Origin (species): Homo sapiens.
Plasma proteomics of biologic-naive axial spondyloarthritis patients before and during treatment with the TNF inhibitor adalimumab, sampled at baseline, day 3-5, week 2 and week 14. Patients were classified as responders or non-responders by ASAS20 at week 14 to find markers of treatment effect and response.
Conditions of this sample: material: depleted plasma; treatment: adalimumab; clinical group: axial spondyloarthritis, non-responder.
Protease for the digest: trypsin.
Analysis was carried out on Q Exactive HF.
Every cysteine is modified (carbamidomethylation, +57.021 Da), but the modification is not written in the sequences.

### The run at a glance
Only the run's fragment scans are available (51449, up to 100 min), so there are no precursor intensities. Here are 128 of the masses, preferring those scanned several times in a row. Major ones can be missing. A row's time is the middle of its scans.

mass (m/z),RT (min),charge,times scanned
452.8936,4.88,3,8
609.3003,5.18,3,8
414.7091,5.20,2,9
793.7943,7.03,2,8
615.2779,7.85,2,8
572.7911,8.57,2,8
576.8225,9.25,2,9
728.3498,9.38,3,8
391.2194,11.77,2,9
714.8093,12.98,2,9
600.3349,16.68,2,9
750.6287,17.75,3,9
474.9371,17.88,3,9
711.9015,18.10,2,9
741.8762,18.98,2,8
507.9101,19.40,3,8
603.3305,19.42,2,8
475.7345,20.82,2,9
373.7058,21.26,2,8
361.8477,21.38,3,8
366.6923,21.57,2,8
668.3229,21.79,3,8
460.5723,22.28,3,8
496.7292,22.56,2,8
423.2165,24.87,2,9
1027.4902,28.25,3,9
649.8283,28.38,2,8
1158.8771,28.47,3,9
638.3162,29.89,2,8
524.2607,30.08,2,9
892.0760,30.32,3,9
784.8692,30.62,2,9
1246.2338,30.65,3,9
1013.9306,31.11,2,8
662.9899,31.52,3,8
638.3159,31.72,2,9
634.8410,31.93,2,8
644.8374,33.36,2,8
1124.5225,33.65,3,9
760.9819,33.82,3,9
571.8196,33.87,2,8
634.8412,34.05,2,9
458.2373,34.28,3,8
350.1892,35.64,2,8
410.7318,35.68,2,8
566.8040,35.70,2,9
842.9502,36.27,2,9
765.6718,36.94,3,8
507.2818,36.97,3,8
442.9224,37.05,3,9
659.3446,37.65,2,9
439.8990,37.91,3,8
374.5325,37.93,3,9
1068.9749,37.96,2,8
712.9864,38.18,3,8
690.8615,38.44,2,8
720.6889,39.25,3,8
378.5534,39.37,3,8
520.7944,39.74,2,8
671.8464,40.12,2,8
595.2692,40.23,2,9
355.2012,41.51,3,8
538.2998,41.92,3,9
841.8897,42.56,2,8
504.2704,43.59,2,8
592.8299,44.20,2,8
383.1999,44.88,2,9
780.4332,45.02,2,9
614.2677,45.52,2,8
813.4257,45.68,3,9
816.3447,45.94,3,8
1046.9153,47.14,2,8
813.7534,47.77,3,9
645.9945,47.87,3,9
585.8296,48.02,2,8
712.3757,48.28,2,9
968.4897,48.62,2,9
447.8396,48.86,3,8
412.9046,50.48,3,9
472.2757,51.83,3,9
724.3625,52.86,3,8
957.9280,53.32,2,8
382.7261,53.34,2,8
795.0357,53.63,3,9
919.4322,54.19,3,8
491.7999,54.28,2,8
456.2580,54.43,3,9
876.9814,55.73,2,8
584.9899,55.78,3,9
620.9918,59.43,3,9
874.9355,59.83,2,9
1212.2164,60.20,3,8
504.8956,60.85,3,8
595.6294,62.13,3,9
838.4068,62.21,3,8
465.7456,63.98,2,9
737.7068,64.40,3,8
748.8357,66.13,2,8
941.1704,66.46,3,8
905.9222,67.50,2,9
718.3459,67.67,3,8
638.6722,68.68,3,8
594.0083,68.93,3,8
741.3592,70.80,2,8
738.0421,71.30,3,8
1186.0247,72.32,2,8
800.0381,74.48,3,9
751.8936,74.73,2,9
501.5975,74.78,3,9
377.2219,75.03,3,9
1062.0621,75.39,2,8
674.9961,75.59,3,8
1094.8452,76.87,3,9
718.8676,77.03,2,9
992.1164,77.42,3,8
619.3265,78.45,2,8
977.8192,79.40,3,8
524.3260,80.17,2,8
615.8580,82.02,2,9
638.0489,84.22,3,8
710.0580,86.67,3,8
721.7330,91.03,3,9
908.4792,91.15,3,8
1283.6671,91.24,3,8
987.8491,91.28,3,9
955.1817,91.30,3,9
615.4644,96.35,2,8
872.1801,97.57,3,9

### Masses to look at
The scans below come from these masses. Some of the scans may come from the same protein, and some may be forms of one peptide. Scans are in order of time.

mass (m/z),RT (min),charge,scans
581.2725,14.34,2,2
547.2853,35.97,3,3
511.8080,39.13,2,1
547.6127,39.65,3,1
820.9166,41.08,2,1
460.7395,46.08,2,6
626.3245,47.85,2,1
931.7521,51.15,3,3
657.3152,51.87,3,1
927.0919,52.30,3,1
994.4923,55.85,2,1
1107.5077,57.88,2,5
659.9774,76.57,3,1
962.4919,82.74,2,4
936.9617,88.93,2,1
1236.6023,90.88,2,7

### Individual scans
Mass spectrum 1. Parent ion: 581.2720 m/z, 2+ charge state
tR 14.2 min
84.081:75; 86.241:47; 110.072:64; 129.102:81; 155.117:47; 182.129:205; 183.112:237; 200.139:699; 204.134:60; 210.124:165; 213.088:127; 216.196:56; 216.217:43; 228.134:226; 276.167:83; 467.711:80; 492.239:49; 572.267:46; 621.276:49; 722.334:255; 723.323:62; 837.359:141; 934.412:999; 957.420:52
Peak identities: {"934.412": "y8", "200.139": "a2", "722.334": "y6", "228.134": "b2", "210.124": "b2-H2O", "837.359": "y7", "213.088": "internal PD", "276.167": "y2", "467.711": "y8++", "621.276": "y5", "492.239": "y4", "572.267": "prec-H2O++"}
Peptide call: QVPDTESETR (99%)
Protein: Complement C3 (C3, P01024)

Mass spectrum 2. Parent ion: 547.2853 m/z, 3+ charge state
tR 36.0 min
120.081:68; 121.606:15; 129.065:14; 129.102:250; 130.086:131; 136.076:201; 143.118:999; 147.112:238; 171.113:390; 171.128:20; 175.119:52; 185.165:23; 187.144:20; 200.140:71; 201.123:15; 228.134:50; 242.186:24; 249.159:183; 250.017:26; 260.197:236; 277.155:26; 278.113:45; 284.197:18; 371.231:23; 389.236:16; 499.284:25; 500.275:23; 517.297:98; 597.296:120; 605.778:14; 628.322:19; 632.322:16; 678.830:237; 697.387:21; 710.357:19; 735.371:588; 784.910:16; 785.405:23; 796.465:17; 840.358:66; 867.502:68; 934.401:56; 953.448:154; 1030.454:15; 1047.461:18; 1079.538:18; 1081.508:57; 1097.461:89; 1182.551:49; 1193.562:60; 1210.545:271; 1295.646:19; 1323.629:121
Peak identities: {"143.118": "a2", "735.371": "y11++", "171.113": "b2", "129.102": "y1-H2O", "147.112": "y1", "678.830": "y10++", "260.197": "y2", "136.076": "imm Y", "249.159": "internal LY-CO", "130.086": "y1-NH3", "597.296": "y9++", "517.297": "y4", "278.113": "internal YN", "277.155": "internal LY", "499.284": "y4-H2O", "242.186": "y2-H2O", "500.275": "y4-NH3", "371.231": "y3-H2O", "785.405": "y12++ iso1", "284.197": "b3", "1079.538": "y8", "632.322": "y5", "784.910": "y12++", "389.236": "y3"}
Peptide call: AVLYNYRQN(+0.98)QELK (90%); alternatively AVLYNYRQ(+0.98)NQELK (5%)
Protein: Complement C3 (C3, P01024)

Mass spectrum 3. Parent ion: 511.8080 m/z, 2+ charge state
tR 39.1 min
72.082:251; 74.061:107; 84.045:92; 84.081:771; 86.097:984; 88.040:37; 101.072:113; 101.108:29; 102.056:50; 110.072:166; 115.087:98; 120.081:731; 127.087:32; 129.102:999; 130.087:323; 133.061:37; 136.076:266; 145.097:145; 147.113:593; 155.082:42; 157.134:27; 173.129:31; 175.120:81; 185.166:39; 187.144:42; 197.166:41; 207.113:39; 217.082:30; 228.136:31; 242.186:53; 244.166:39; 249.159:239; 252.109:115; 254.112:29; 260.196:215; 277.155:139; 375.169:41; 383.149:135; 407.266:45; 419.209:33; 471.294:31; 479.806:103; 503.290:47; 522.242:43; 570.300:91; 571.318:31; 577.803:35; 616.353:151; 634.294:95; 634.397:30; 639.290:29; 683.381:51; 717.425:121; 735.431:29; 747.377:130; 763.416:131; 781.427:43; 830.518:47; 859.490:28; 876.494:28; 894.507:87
Peak identities: {"129.102": "y1-H2O", "86.097": "imm L/I", "84.081": "imm K-NH3", "120.081": "imm F", "147.113": "y1", "130.087": "y1-NH3", "260.196": "y2", "616.353": "b5", "763.416": "b6", "717.425": "y6-CH4SO", "479.806": "prec-CH4SO++", "894.507": "y7", "242.186": "b2", "503.290": "prec-NH3++", "830.518": "y7-CH4SO", "407.266": "y3", "781.427": "y6", "375.169": "internal LM(+15.99)N", "228.136": "internal NI", "634.397": "y5", "101.108": "a1", "876.494": "b7", "859.490": "b7-NH3"}
Peptide call: KLM(+15.99)NIFLK (99%)
Protein: Complement C3 (C3, P01024)

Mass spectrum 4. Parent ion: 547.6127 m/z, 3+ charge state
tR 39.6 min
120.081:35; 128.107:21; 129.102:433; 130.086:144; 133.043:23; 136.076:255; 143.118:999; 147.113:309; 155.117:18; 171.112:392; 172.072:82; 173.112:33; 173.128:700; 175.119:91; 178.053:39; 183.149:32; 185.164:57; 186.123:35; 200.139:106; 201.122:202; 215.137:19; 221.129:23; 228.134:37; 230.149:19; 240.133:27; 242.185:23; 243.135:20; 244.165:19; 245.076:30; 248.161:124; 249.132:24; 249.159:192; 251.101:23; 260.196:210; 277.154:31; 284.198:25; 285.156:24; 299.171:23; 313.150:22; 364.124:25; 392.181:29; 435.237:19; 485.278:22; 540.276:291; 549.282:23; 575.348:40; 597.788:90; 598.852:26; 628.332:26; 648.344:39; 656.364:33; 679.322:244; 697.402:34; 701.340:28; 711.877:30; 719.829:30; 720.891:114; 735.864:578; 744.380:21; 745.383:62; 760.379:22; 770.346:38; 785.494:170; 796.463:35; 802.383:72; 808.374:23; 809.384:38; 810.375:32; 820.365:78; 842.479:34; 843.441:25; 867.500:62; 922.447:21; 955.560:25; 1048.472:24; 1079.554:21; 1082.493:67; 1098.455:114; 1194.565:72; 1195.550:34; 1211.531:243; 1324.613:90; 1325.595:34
Peak identities: {"143.118": "a2", "735.864": "y11++", "129.102": "y1-H2O", "171.112": "b2", "147.113": "y1", "540.276": "y8++", "136.076": "imm Y", "679.322": "y10++", "260.196": "y2", "249.159": "internal LY-CO", "130.086": "y1-NH3", "597.788": "y9++", "1194.565": "y9", "277.154": "internal LY", "392.181": "internal LYN(+0.98)", "284.198": "b3", "242.185": "y2-H2O", "760.379": "y6", "1079.554": "y8", "243.135": "internal EL", "215.137": "internal EL-CO"}
Peptide call: AVLYN(+0.98)YRQNQ(+0.98)ELK (40%); alternatively AVLYN(+0.98)YRQ(+0.98)NQELK (40%); alternatively AVLYN(+0.98)YRQN(+0.98)QELK (20%)
Protein: Complement C3 (C3, P01024)

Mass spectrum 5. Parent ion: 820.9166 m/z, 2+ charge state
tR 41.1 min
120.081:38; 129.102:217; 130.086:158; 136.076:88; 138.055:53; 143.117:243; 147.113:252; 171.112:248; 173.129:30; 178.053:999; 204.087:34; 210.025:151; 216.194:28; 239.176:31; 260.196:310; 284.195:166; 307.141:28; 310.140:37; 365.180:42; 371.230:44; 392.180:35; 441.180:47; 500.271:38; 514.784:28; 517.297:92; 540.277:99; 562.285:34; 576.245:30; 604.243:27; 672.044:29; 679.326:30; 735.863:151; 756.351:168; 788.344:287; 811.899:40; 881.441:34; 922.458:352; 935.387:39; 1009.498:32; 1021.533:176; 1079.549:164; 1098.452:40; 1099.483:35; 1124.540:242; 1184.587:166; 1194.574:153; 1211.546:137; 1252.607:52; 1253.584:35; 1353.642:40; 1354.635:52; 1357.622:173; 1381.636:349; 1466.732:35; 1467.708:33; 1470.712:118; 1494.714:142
Against scan 2, this peptide measures about 0.98 Da heavier. Recurring here: that scan's b2, b3, y1, y2, y4 and y8. Moved by the same mass, divided by the ion's charge: that scan's y10++ to 679.326, y11++ to 735.863.
Peak identities: {"1381.636": "b11", "260.196": "y2", "147.113": "y1", "171.112": "b2", "143.117": "a2", "1124.540": "b9", "129.102": "y1-H2O", "1357.622": "y10", "284.195": "b3", "1079.549": "y8", "130.086": "y1-NH3", "1194.574": "y9", "735.863": "y11++", "1494.714": "b12", "1470.712": "y11", "540.277": "y8++", "517.297": "y4", "136.076": "imm Y", "1252.607": "b10", "1354.635": "a11 iso1", "371.230": "y3-H2O", "811.899": "prec-H2O++", "1353.642": "a11", "500.271": "y4-NH3", "1466.732": "a12", "392.180": "internal LYN(+0.98)", "881.441": "b7", "562.285": "b5", "1009.498": "b8", "679.326": "y10++"}
Peptide call: AVLYN(+0.98)YRQN(+0.98)QELK (90%); alternatively AVLYN(+0.98)YRQ(+0.98)NQELK (5%)
Protein: Complement C3 (C3, P01024)

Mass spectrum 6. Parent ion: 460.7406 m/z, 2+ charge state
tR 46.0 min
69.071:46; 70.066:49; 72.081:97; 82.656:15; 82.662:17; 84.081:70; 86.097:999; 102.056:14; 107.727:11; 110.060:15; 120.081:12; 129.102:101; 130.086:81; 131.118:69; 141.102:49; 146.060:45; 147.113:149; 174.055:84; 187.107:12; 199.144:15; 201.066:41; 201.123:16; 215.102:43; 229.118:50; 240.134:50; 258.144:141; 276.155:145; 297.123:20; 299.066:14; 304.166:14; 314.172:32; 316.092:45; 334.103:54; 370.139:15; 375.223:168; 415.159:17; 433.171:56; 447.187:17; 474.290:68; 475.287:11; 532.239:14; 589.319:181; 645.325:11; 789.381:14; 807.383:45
Peak identities: {"86.097": "imm L/I", "589.319": "y5", "375.223": "y3", "147.113": "y1", "276.155": "y2", "258.144": "y2-H2O", "129.102": "y1-H2O", "72.081": "imm V", "130.086": "y1-NH3", "84.081": "imm K-NH3", "474.290": "y4", "433.171": "internal W(+31.99)DV", "334.103": "internal W(+31.99)D", "229.118": "internal VE", "807.383": "y6", "215.102": "internal DV", "314.172": "internal DVV", "447.187": "b3", "201.123": "internal VE-CO", "199.144": "internal VV", "304.166": "a2", "789.381": "y6-H2O", "532.239": "internal W(+31.99)DVV", "102.056": "imm E", "187.107": "internal DV-CO", "645.325": "b5"}
Peptide call: IW(+31.99)DVVEK (90%)
Protein: Complement C3 (C3, P01024)

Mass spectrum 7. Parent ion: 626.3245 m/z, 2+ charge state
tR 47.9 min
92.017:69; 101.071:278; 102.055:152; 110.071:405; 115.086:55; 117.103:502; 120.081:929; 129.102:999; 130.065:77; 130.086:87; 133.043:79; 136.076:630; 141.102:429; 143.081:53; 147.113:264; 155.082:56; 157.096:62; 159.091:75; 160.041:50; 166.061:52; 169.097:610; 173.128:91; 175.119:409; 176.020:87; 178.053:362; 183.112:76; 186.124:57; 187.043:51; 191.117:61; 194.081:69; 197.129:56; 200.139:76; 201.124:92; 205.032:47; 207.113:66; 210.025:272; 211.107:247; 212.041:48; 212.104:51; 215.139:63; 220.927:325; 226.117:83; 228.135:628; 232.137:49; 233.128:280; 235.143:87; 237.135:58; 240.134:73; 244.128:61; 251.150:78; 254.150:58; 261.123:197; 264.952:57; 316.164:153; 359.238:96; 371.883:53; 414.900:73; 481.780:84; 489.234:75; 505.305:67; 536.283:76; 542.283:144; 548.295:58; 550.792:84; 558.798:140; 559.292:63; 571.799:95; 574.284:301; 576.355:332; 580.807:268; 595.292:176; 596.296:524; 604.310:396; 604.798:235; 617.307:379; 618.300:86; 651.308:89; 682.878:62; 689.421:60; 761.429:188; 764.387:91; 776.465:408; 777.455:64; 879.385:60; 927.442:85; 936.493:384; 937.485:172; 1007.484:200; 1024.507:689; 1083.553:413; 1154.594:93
Peak identities: {"120.081": "imm F", "169.097": "b2", "141.102": "a2", "1083.553": "y9", "175.119": "y1", "776.465": "y7", "936.493": "y8", "576.355": "y5", "316.164": "b3", "542.283": "y9++", "1154.594": "y10", "133.043": "imm C(cam)", "505.305": "y4", "689.421": "y6"}
Peptide call: PAFCSLATTKR (90%)
Protein: Complement C3 (C3, P01024)

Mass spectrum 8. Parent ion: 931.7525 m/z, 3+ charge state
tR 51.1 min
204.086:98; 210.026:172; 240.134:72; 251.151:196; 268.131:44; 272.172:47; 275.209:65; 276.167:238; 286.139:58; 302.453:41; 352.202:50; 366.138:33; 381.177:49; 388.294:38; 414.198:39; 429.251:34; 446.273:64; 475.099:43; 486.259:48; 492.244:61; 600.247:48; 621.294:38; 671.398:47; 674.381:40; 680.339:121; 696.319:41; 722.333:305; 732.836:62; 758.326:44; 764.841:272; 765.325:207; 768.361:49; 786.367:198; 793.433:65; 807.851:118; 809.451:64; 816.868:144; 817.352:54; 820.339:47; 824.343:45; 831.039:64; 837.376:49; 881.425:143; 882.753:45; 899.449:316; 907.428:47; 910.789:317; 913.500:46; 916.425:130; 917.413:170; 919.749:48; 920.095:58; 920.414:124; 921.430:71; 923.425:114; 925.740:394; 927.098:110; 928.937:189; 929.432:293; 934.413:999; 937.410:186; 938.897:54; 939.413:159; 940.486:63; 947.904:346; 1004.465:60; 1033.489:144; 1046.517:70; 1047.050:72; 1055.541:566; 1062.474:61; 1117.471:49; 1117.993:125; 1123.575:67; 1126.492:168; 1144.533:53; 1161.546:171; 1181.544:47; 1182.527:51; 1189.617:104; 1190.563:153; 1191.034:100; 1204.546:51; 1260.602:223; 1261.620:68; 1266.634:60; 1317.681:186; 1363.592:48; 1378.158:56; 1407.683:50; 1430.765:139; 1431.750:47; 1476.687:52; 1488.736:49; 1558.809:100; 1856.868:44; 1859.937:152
Relative to scan 1, the neutral mass is about 1631.71 Da heavier. Recurring here: that scan's y2, y4, y6 and y8.
Peak identities: {"934.413": "y8", "925.740": "prec-H2O+++", "947.904": "y17++", "899.449": "b8", "722.333": "y6", "276.167": "y2", "786.367": "b7", "1161.546": "y10", "1126.492": "y20++", "1033.489": "y9", "816.868": "b15++", "881.425": "b8-H2O", "1117.993": "y20-NH3++", "807.851": "b15-H2O++", "921.430": "b17-H2O++", "492.244": "y4", "1004.465": "y18++", "286.139": "b3", "938.897": "y17-H2O++", "1144.533": "y10-NH3", "1476.687": "y13", "1117.471": "y20-H2O++", "768.361": "b7-H2O", "1363.592": "y12", "486.259": "internal KEDI", "820.339": "y7-NH3", "1181.544": "y21-H2O++", "268.131": "b3-H2O", "414.198": "b4", "621.294": "y5"}
Peptide call: EGVQKEDIPPADLSDQVPDTESETR with a potassium ion in place of a proton (+37.956 Da) (unlocalised) (90%)
Protein: Complement C3 (C3, P01024)

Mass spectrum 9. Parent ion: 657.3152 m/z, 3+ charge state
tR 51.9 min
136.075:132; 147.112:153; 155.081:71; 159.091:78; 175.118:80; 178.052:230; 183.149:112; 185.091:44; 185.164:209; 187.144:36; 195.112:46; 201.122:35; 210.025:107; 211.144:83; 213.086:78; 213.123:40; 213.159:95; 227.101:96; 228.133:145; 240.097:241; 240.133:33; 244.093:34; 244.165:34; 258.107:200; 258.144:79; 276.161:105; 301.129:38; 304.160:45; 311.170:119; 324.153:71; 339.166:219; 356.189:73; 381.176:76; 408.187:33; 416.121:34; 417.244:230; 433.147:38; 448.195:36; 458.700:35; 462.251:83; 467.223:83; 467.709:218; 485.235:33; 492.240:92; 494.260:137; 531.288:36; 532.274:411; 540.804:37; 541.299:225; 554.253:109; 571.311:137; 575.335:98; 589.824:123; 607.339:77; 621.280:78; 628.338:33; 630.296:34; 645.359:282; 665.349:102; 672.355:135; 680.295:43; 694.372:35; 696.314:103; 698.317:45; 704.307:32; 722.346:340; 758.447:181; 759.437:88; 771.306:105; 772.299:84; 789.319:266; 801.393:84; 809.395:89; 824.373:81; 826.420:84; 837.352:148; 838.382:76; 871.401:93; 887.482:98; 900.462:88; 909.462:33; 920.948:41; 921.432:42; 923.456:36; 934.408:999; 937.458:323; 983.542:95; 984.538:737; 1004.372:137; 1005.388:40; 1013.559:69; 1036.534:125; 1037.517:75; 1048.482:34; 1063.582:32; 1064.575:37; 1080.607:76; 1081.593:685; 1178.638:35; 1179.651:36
Compared with scan 1, this peptide measures about 808.39 Da heavier. The peaks in common include that scan's y2, y4, y5, y7, y8 and y8++. Shifted by that mass: scan 1's b2 to 1036.534 (b10 here).
Peak identities: {"934.408": "y8", "937.458": "b9", "467.709": "y8++", "837.352": "y7", "494.260": "b5", "1036.534": "b10", "183.149": "a2", "276.161": "y2", "871.401": "y16-H2O++", "492.240": "y4", "809.395": "b8", "211.144": "b2", "175.118": "y1", "621.280": "y5", "607.339": "b6", "381.176": "internal PPAD", "458.700": "y8-H2O++", "694.372": "b7", "909.462": "a9"}
Peptide call: IPPADLSDQVPDTESETR (99%)
Protein: Complement C3 (C3, P01024)

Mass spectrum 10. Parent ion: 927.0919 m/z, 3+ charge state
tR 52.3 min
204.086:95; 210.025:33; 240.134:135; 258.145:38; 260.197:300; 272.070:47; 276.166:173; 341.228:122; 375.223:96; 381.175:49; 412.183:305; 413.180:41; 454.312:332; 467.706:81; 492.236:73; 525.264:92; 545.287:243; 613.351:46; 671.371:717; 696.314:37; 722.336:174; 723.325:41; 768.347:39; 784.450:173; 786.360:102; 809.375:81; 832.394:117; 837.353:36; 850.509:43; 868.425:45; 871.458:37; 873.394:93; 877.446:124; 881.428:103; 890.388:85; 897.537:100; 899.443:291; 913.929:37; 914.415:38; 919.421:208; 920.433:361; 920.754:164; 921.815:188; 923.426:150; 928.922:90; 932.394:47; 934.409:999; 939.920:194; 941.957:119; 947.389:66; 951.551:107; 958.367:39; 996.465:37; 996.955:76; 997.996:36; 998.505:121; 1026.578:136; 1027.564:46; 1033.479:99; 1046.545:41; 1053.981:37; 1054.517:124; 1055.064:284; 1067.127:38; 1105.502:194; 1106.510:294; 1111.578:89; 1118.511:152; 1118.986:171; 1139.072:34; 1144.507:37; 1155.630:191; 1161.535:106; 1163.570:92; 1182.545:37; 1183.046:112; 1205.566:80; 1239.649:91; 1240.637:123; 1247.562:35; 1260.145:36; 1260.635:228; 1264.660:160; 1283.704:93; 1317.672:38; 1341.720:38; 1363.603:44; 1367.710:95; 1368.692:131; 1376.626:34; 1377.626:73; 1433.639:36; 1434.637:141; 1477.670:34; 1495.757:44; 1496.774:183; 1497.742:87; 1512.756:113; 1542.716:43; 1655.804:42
Peak identities: {"934.409": "y8", "899.443": "b8", "722.336": "y6", "276.166": "y2", "923.426": "b17++", "1161.535": "y10", "881.428": "b8-H2O", "786.360": "b7", "1033.479": "y9", "525.264": "b5-NH3", "467.706": "y8++", "492.236": "y4", "932.394": "y17-NH3++", "1363.603": "y12", "768.347": "b7-H2O", "258.145": "a3", "914.415": "b17-H2O++", "1144.507": "b21++", "837.353": "y7", "1247.562": "y22++"}
Peptide call: EGVQKEDIPPADLSDQVPDTESETR with an aluminium ion in place of three protons (+23.958 Da) (unlocalised) (40%); alternatively another sequence or form (60%)
Protein: Complement C3 (C3, P01024), if the peptide is right

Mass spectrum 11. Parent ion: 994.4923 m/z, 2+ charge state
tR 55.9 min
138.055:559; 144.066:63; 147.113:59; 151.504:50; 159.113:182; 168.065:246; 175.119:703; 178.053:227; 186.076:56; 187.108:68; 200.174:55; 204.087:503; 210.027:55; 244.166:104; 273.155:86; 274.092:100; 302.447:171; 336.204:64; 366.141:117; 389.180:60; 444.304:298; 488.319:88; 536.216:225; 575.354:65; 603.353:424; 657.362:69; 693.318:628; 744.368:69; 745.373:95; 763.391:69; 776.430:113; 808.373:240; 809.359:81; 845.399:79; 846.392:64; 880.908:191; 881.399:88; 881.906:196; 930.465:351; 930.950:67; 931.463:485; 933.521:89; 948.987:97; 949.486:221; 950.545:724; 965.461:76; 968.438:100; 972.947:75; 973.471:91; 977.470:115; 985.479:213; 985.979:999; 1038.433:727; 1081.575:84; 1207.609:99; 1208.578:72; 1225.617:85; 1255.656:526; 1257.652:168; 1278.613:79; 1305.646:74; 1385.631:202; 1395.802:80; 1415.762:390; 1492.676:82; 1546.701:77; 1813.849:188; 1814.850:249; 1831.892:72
Peak identities: {"985.979": "prec-NH3++", "1038.433": "b8", "950.545": "y7", "175.119": "y1", "693.318": "y10++", "603.353": "b5", "444.304": "y3", "1814.850": "b14 iso1", "536.216": "internal FLDC", "985.479": "prec-H2O++", "1385.631": "y10", "880.908": "y13++", "1813.849": "b14", "1207.609": "y9-H2O", "745.373": "b6-H2O", "933.521": "y7-NH3", "488.319": "b4", "1225.617": "y9", "1208.578": "y9-NH3", "763.391": "b6", "657.362": "y5-NH3", "575.354": "a5", "200.174": "a2"}
Peptide call: KVFLDCCN(+0.98)YITELRR (99%)
Protein: Complement C3 (C3, P01024)

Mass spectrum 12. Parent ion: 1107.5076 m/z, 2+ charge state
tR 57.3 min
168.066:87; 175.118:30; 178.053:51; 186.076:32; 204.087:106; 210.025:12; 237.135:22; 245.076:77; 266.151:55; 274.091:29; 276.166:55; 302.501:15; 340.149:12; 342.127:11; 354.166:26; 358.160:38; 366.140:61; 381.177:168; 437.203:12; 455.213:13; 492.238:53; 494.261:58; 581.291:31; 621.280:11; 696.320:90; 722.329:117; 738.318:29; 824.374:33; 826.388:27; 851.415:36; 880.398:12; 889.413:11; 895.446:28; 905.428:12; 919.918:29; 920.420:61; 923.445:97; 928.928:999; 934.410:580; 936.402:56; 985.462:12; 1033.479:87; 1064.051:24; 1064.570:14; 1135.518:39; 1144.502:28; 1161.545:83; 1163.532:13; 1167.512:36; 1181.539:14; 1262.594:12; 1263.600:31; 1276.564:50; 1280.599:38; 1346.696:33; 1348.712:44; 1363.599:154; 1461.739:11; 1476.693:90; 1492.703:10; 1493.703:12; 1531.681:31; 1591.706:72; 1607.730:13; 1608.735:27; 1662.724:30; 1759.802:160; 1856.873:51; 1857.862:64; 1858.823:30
Compared with scan 9, the neutral mass is about 244.08 Da heavier. Shared peaks include that scan's y1, y2, y4, y5 and y8. Shifted by that mass: that scan's b2 to 455.213 (b4 here), b6 to 851.415 (b8 here), b9 to 1181.539 (b11 here), b10 to 1280.599 (b12 here).
Peak identities: {"928.928": "y17++", "934.410": "y8", "381.177": "internal PPAD", "1759.802": "y16", "1363.599": "y12", "722.329": "y6", "1476.693": "y13", "1033.479": "y9", "1161.545": "y10", "245.076": "b2", "1591.706": "y14", "1857.862": "y17 iso1", "920.420": "y17-H2O++ iso1", "494.261": "internal PPADL", "266.151": "internal PPA", "276.166": "y2", "492.238": "y4", "1856.873": "y17", "1276.564": "y11", "358.160": "b3", "1280.599": "b12", "851.415": "b8", "581.291": "internal PPADLS", "1662.724": "y15", "175.118": "y1", "919.918": "y17-H2O++", "1144.502": "y10-NH3", "1181.539": "b11", "455.213": "b4", "1163.532": "b11-H2O", "1262.594": "b12-H2O", "340.149": "b3-H2O", "985.462": "y18++", "880.398": "y16++", "437.203": "b4-H2O", "621.280": "y5"}
Peptide call: EDIPPADLSDQVPDTESETR (99%)
Protein: Complement C3 (C3, P01024)

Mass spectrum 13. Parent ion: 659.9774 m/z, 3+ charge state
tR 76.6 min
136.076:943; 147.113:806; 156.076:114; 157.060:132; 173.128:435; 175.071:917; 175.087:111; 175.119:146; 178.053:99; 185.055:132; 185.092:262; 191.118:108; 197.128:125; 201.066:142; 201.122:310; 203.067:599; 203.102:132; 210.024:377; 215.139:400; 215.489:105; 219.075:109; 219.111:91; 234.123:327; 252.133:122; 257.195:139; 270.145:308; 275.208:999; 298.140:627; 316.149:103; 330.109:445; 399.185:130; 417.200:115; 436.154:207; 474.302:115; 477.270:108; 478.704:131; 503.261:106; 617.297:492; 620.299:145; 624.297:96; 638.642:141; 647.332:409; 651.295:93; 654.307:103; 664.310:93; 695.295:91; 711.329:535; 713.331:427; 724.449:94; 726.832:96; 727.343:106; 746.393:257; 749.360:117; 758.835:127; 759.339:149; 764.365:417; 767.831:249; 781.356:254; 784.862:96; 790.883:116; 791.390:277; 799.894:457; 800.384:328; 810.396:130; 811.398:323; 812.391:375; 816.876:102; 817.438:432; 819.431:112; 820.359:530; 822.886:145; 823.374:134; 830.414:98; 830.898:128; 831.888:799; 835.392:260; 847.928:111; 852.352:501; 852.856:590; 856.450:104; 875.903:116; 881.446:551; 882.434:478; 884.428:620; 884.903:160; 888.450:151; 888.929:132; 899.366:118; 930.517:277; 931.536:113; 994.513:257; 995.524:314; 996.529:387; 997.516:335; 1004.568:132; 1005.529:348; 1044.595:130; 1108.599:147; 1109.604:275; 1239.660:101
Peak identities: {"275.208": "y2", "175.071": "a2", "147.113": "y1", "831.888": "y14++", "298.140": "b3-H2O", "203.067": "b2", "881.446": "y8", "711.329": "y6", "799.894": "y14-CH4SO++", "817.438": "y8-CH4SO", "647.332": "y6-CH4SO", "996.529": "y9 iso2", "995.524": "y9 iso1", "930.517": "y9-CH4SO", "994.513": "y9", "781.356": "y13++", "888.450": "y15++", "822.886": "y14-H2O++", "638.642": "prec-CH4SO+++", "257.195": "y2-H2O", "823.374": "y14-NH3++", "185.055": "b2-H2O", "810.396": "y7", "399.185": "b4-H2O", "417.200": "b4", "477.270": "y4", "654.307": "prec-NH3+++", "316.149": "b3", "624.297": "y5"}
Peptide call: DSITTWEILAVSM(+15.99)SDKK with a potassium ion in place of a proton (+37.956 Da) (unlocalised) (90%)
Protein: Complement C3 (C3, P01024)

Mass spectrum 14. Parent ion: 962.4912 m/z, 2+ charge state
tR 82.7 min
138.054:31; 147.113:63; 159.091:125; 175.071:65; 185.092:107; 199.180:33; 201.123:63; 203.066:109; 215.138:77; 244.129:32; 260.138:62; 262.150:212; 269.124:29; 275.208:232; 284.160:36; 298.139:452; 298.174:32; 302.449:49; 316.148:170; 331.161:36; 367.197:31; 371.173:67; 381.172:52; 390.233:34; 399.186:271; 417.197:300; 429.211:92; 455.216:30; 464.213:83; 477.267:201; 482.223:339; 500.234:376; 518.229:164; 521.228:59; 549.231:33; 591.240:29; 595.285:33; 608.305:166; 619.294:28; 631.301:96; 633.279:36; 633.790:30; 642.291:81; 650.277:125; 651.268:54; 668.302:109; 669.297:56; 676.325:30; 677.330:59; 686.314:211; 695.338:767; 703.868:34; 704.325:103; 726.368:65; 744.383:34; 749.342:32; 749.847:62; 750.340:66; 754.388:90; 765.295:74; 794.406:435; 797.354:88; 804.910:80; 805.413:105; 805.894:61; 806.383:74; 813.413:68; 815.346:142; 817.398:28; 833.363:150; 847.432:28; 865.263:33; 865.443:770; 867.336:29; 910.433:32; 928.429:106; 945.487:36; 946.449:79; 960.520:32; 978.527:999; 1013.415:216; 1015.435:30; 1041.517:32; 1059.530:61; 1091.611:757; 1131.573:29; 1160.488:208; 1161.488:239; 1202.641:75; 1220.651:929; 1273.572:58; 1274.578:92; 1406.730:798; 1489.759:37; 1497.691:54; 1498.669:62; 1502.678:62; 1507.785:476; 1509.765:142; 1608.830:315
Relative to scan 13, this peptide measures about 53.94 Da lighter. The peaks in common include that scan's b2, b3, b4, y1, y2 and y4. Moved by the same mass, divided by the ion's charge: that scan's y13++ to 754.388, y14++ to 804.910.
Peak identities: {"978.527": "y9", "1220.651": "y11", "1406.730": "y12", "865.443": "y8", "695.338": "y6", "1091.611": "y10", "1507.785": "y13", "298.139": "b3-H2O", "794.406": "y7", "500.234": "b5-H2O", "1608.830": "y14", "417.197": "b4", "399.186": "b4-H2O", "275.208": "y2", "686.314": "b6-H2O", "477.267": "y4", "316.148": "b3", "608.305": "y5", "833.363": "b7", "815.346": "b7-H2O", "159.091": "imm W", "203.066": "b2", "928.429": "b8-H2O", "805.413": "y14++ iso1", "704.325": "b6", "429.211": "internal WEI", "754.388": "y13++", "804.910": "y14++", "946.449": "b8", "215.138": "internal IT", "1202.641": "y11-H2O", "175.071": "a2", "147.113": "y1", "201.123": "internal SI", "1059.530": "b9", "677.330": "y6-H2O", "1489.759": "y13-H2O", "331.161": "internal SDK", "703.868": "y12++", "390.233": "y3", "244.129": "internal DK", "960.520": "y9-H2O", "1041.517": "b9-H2O", "676.325": "a6", "847.432": "y8-H2O"}
Peptide call: DSITTWEILAVSMSDKK (99%)
Protein: Complement C3 (C3, P01024)

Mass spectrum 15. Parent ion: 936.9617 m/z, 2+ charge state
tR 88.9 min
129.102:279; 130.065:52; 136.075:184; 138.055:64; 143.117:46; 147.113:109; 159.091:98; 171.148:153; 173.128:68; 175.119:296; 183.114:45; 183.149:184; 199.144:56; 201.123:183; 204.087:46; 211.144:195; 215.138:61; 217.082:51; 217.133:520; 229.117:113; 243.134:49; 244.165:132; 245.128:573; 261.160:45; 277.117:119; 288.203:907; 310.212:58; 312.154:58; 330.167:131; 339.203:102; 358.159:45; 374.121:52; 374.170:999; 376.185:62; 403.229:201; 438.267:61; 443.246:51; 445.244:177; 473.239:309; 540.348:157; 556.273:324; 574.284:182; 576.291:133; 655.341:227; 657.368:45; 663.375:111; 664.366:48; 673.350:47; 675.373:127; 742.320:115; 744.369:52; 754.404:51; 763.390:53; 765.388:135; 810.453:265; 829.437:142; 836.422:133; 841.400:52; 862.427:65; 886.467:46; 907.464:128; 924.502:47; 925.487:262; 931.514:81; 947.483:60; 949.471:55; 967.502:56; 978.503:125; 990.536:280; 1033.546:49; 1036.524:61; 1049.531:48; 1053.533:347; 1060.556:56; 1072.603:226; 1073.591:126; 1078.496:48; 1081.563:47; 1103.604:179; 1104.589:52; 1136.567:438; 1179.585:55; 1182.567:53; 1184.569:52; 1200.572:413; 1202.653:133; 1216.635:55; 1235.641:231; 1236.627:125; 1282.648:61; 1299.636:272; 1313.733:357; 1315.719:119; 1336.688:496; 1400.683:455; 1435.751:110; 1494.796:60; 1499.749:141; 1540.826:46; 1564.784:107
Peak identities: {"374.170": "b3", "288.203": "y2", "245.128": "b2", "217.133": "a2", "1336.688": "y11-CH4SO", "1400.683": "y11", "1136.567": "y9-CH4SO", "1200.572": "y9", "1053.533": "y8", "556.273": "b5-H2O", "473.239": "b4", "175.119": "y1", "1299.636": "y10", "810.453": "y6", "925.487": "y7", "1235.641": "y10-CH4SO", "655.341": "b6-H2O", "403.229": "y3", "201.123": "internal VT", "574.284": "b5", "445.244": "a4", "1499.749": "y12", "330.167": "internal EVT", "907.464": "y7-H2O", "277.117": "internal FE", "229.117": "internal EV", "663.375": "y5", "1435.751": "y12-CH4SO", "173.128": "internal VT-CO", "376.185": "internal FEV", "312.154": "internal EVT-H2O", "1182.567": "y9-H2O", "673.350": "b6", "261.160": "internal FI", "183.114": "internal VT-H2O"}
Peptide call: PFEVTVM(+15.99)QDFFIDLR (99%)
Protein: Complement C3 (C3, P01024)

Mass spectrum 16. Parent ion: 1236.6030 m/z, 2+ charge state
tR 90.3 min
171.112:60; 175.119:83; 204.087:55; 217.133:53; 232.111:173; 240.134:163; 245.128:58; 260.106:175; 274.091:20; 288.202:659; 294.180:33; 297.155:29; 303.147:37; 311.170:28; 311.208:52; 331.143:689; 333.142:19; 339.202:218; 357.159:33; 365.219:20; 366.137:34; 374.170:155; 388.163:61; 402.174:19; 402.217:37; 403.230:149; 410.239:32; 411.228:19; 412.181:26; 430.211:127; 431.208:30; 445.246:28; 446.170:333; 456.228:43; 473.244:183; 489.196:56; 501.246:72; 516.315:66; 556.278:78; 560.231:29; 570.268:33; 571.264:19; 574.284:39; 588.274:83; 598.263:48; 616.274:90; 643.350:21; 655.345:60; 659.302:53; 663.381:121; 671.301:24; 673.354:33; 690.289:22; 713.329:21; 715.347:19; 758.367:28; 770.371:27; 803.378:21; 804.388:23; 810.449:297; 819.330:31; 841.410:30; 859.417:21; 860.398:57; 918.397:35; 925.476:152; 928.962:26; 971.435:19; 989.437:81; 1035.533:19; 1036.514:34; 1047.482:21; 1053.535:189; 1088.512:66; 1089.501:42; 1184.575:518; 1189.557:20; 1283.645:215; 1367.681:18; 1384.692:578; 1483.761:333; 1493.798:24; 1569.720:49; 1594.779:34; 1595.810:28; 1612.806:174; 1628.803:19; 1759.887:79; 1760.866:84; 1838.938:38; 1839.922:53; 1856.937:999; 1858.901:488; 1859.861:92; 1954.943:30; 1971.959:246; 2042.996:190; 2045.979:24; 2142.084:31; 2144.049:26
Compared with scan 15, the neutral mass is about 599.28 Da heavier. Shared peaks include scan 15's y1, y2, y3, y5, y6, y7 and y8.
Peak identities: {"1856.937": "y15", "331.143": "b3", "288.202": "y2", "1384.692": "y11", "1184.575": "y9", "446.170": "internal CVAD", "1483.761": "y12", "810.449": "y6", "1971.959": "y16", "1283.645": "y10", "2042.996": "y17", "1053.535": "y8", "260.106": "internal CV", "1612.806": "y13", "232.111": "internal CV-CO", "374.170": "internal PFE", "925.476": "y7", "403.230": "y3", "430.211": "b4", "663.381": "y5", "616.274": "b6", "175.119": "y1", "989.437": "b9", "1759.887": "y14", "501.246": "b5", "1088.512": "b10", "516.315": "y4", "171.112": "b2", "245.128": "internal PF", "860.398": "b8", "489.196": "internal DPFE", "217.133": "internal PF-CO", "598.263": "b6-H2O", "574.284": "internal PFEVT", "402.217": "a4", "303.147": "a3", "1594.779": "y13-H2O", "1036.514": "y8-NH3", "673.354": "internal PFEVTV", "1954.943": "y16-NH3", "928.962": "y15++", "713.329": "b7", "1189.557": "b11", "1035.533": "y8-H2O", "971.435": "b9-H2O"}
Peptide call: GICVADPFEVTVMQDFFIDLR (99%)
Protein: Complement C3 (C3, P01024)

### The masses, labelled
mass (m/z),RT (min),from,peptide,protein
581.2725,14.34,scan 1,QVPDTESETR,C3
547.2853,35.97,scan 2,AVLYNYRQN(+0.98)QELK (site uncertain),C3
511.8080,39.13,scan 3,KLM(+15.99)NIFLK,C3
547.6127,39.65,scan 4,AVLYN(+0.98)YRQNQ(+0.98)ELK (site uncertain),C3
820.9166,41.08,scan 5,AVLYN(+0.98)YRQN(+0.98)QELK (site uncertain),C3
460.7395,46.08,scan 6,IW(+31.99)DVVEK,C3
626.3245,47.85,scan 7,PAFCSLATTKR,C3
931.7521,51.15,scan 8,"EGVQKEDIPPADLSDQVPDTESETR, carrying a potassium ion in place of a proton (+37.956 Da) at an undetermined site",C3
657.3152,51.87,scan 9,IPPADLSDQVPDTESETR,C3
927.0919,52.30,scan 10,"EGVQKEDIPPADLSDQVPDTESETR plus an aluminium ion in place of three protons (+23.958 Da), site not determined (only a guess)","C3, if the peptide is right"
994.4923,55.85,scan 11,KVFLDCCN(+0.98)YITELRR,C3
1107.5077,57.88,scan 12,EDIPPADLSDQVPDTESETR,C3
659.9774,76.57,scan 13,DSITTWEILAVSM(+15.99)SDKK + a potassium ion in place of a proton (+37.956 Da) (site open),C3
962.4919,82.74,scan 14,DSITTWEILAVSMSDKK,C3
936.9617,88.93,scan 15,PFEVTVM(+15.99)QDFFIDLR,C3
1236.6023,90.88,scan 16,GICVADPFEVTVMQDFFIDLR,C3

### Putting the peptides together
- Scans 1, 2, 3, 4, 5, 6, 7, 8, 9, 11, 12, 13, 14, 15 and 16: 12 peptides of Complement C3 (C3, P01024). These scans cover residues 616-622, 722-736, 789-834, 849-861, 870-880 and 955-979 of its 1663 residues. Scan 10 may belong here too.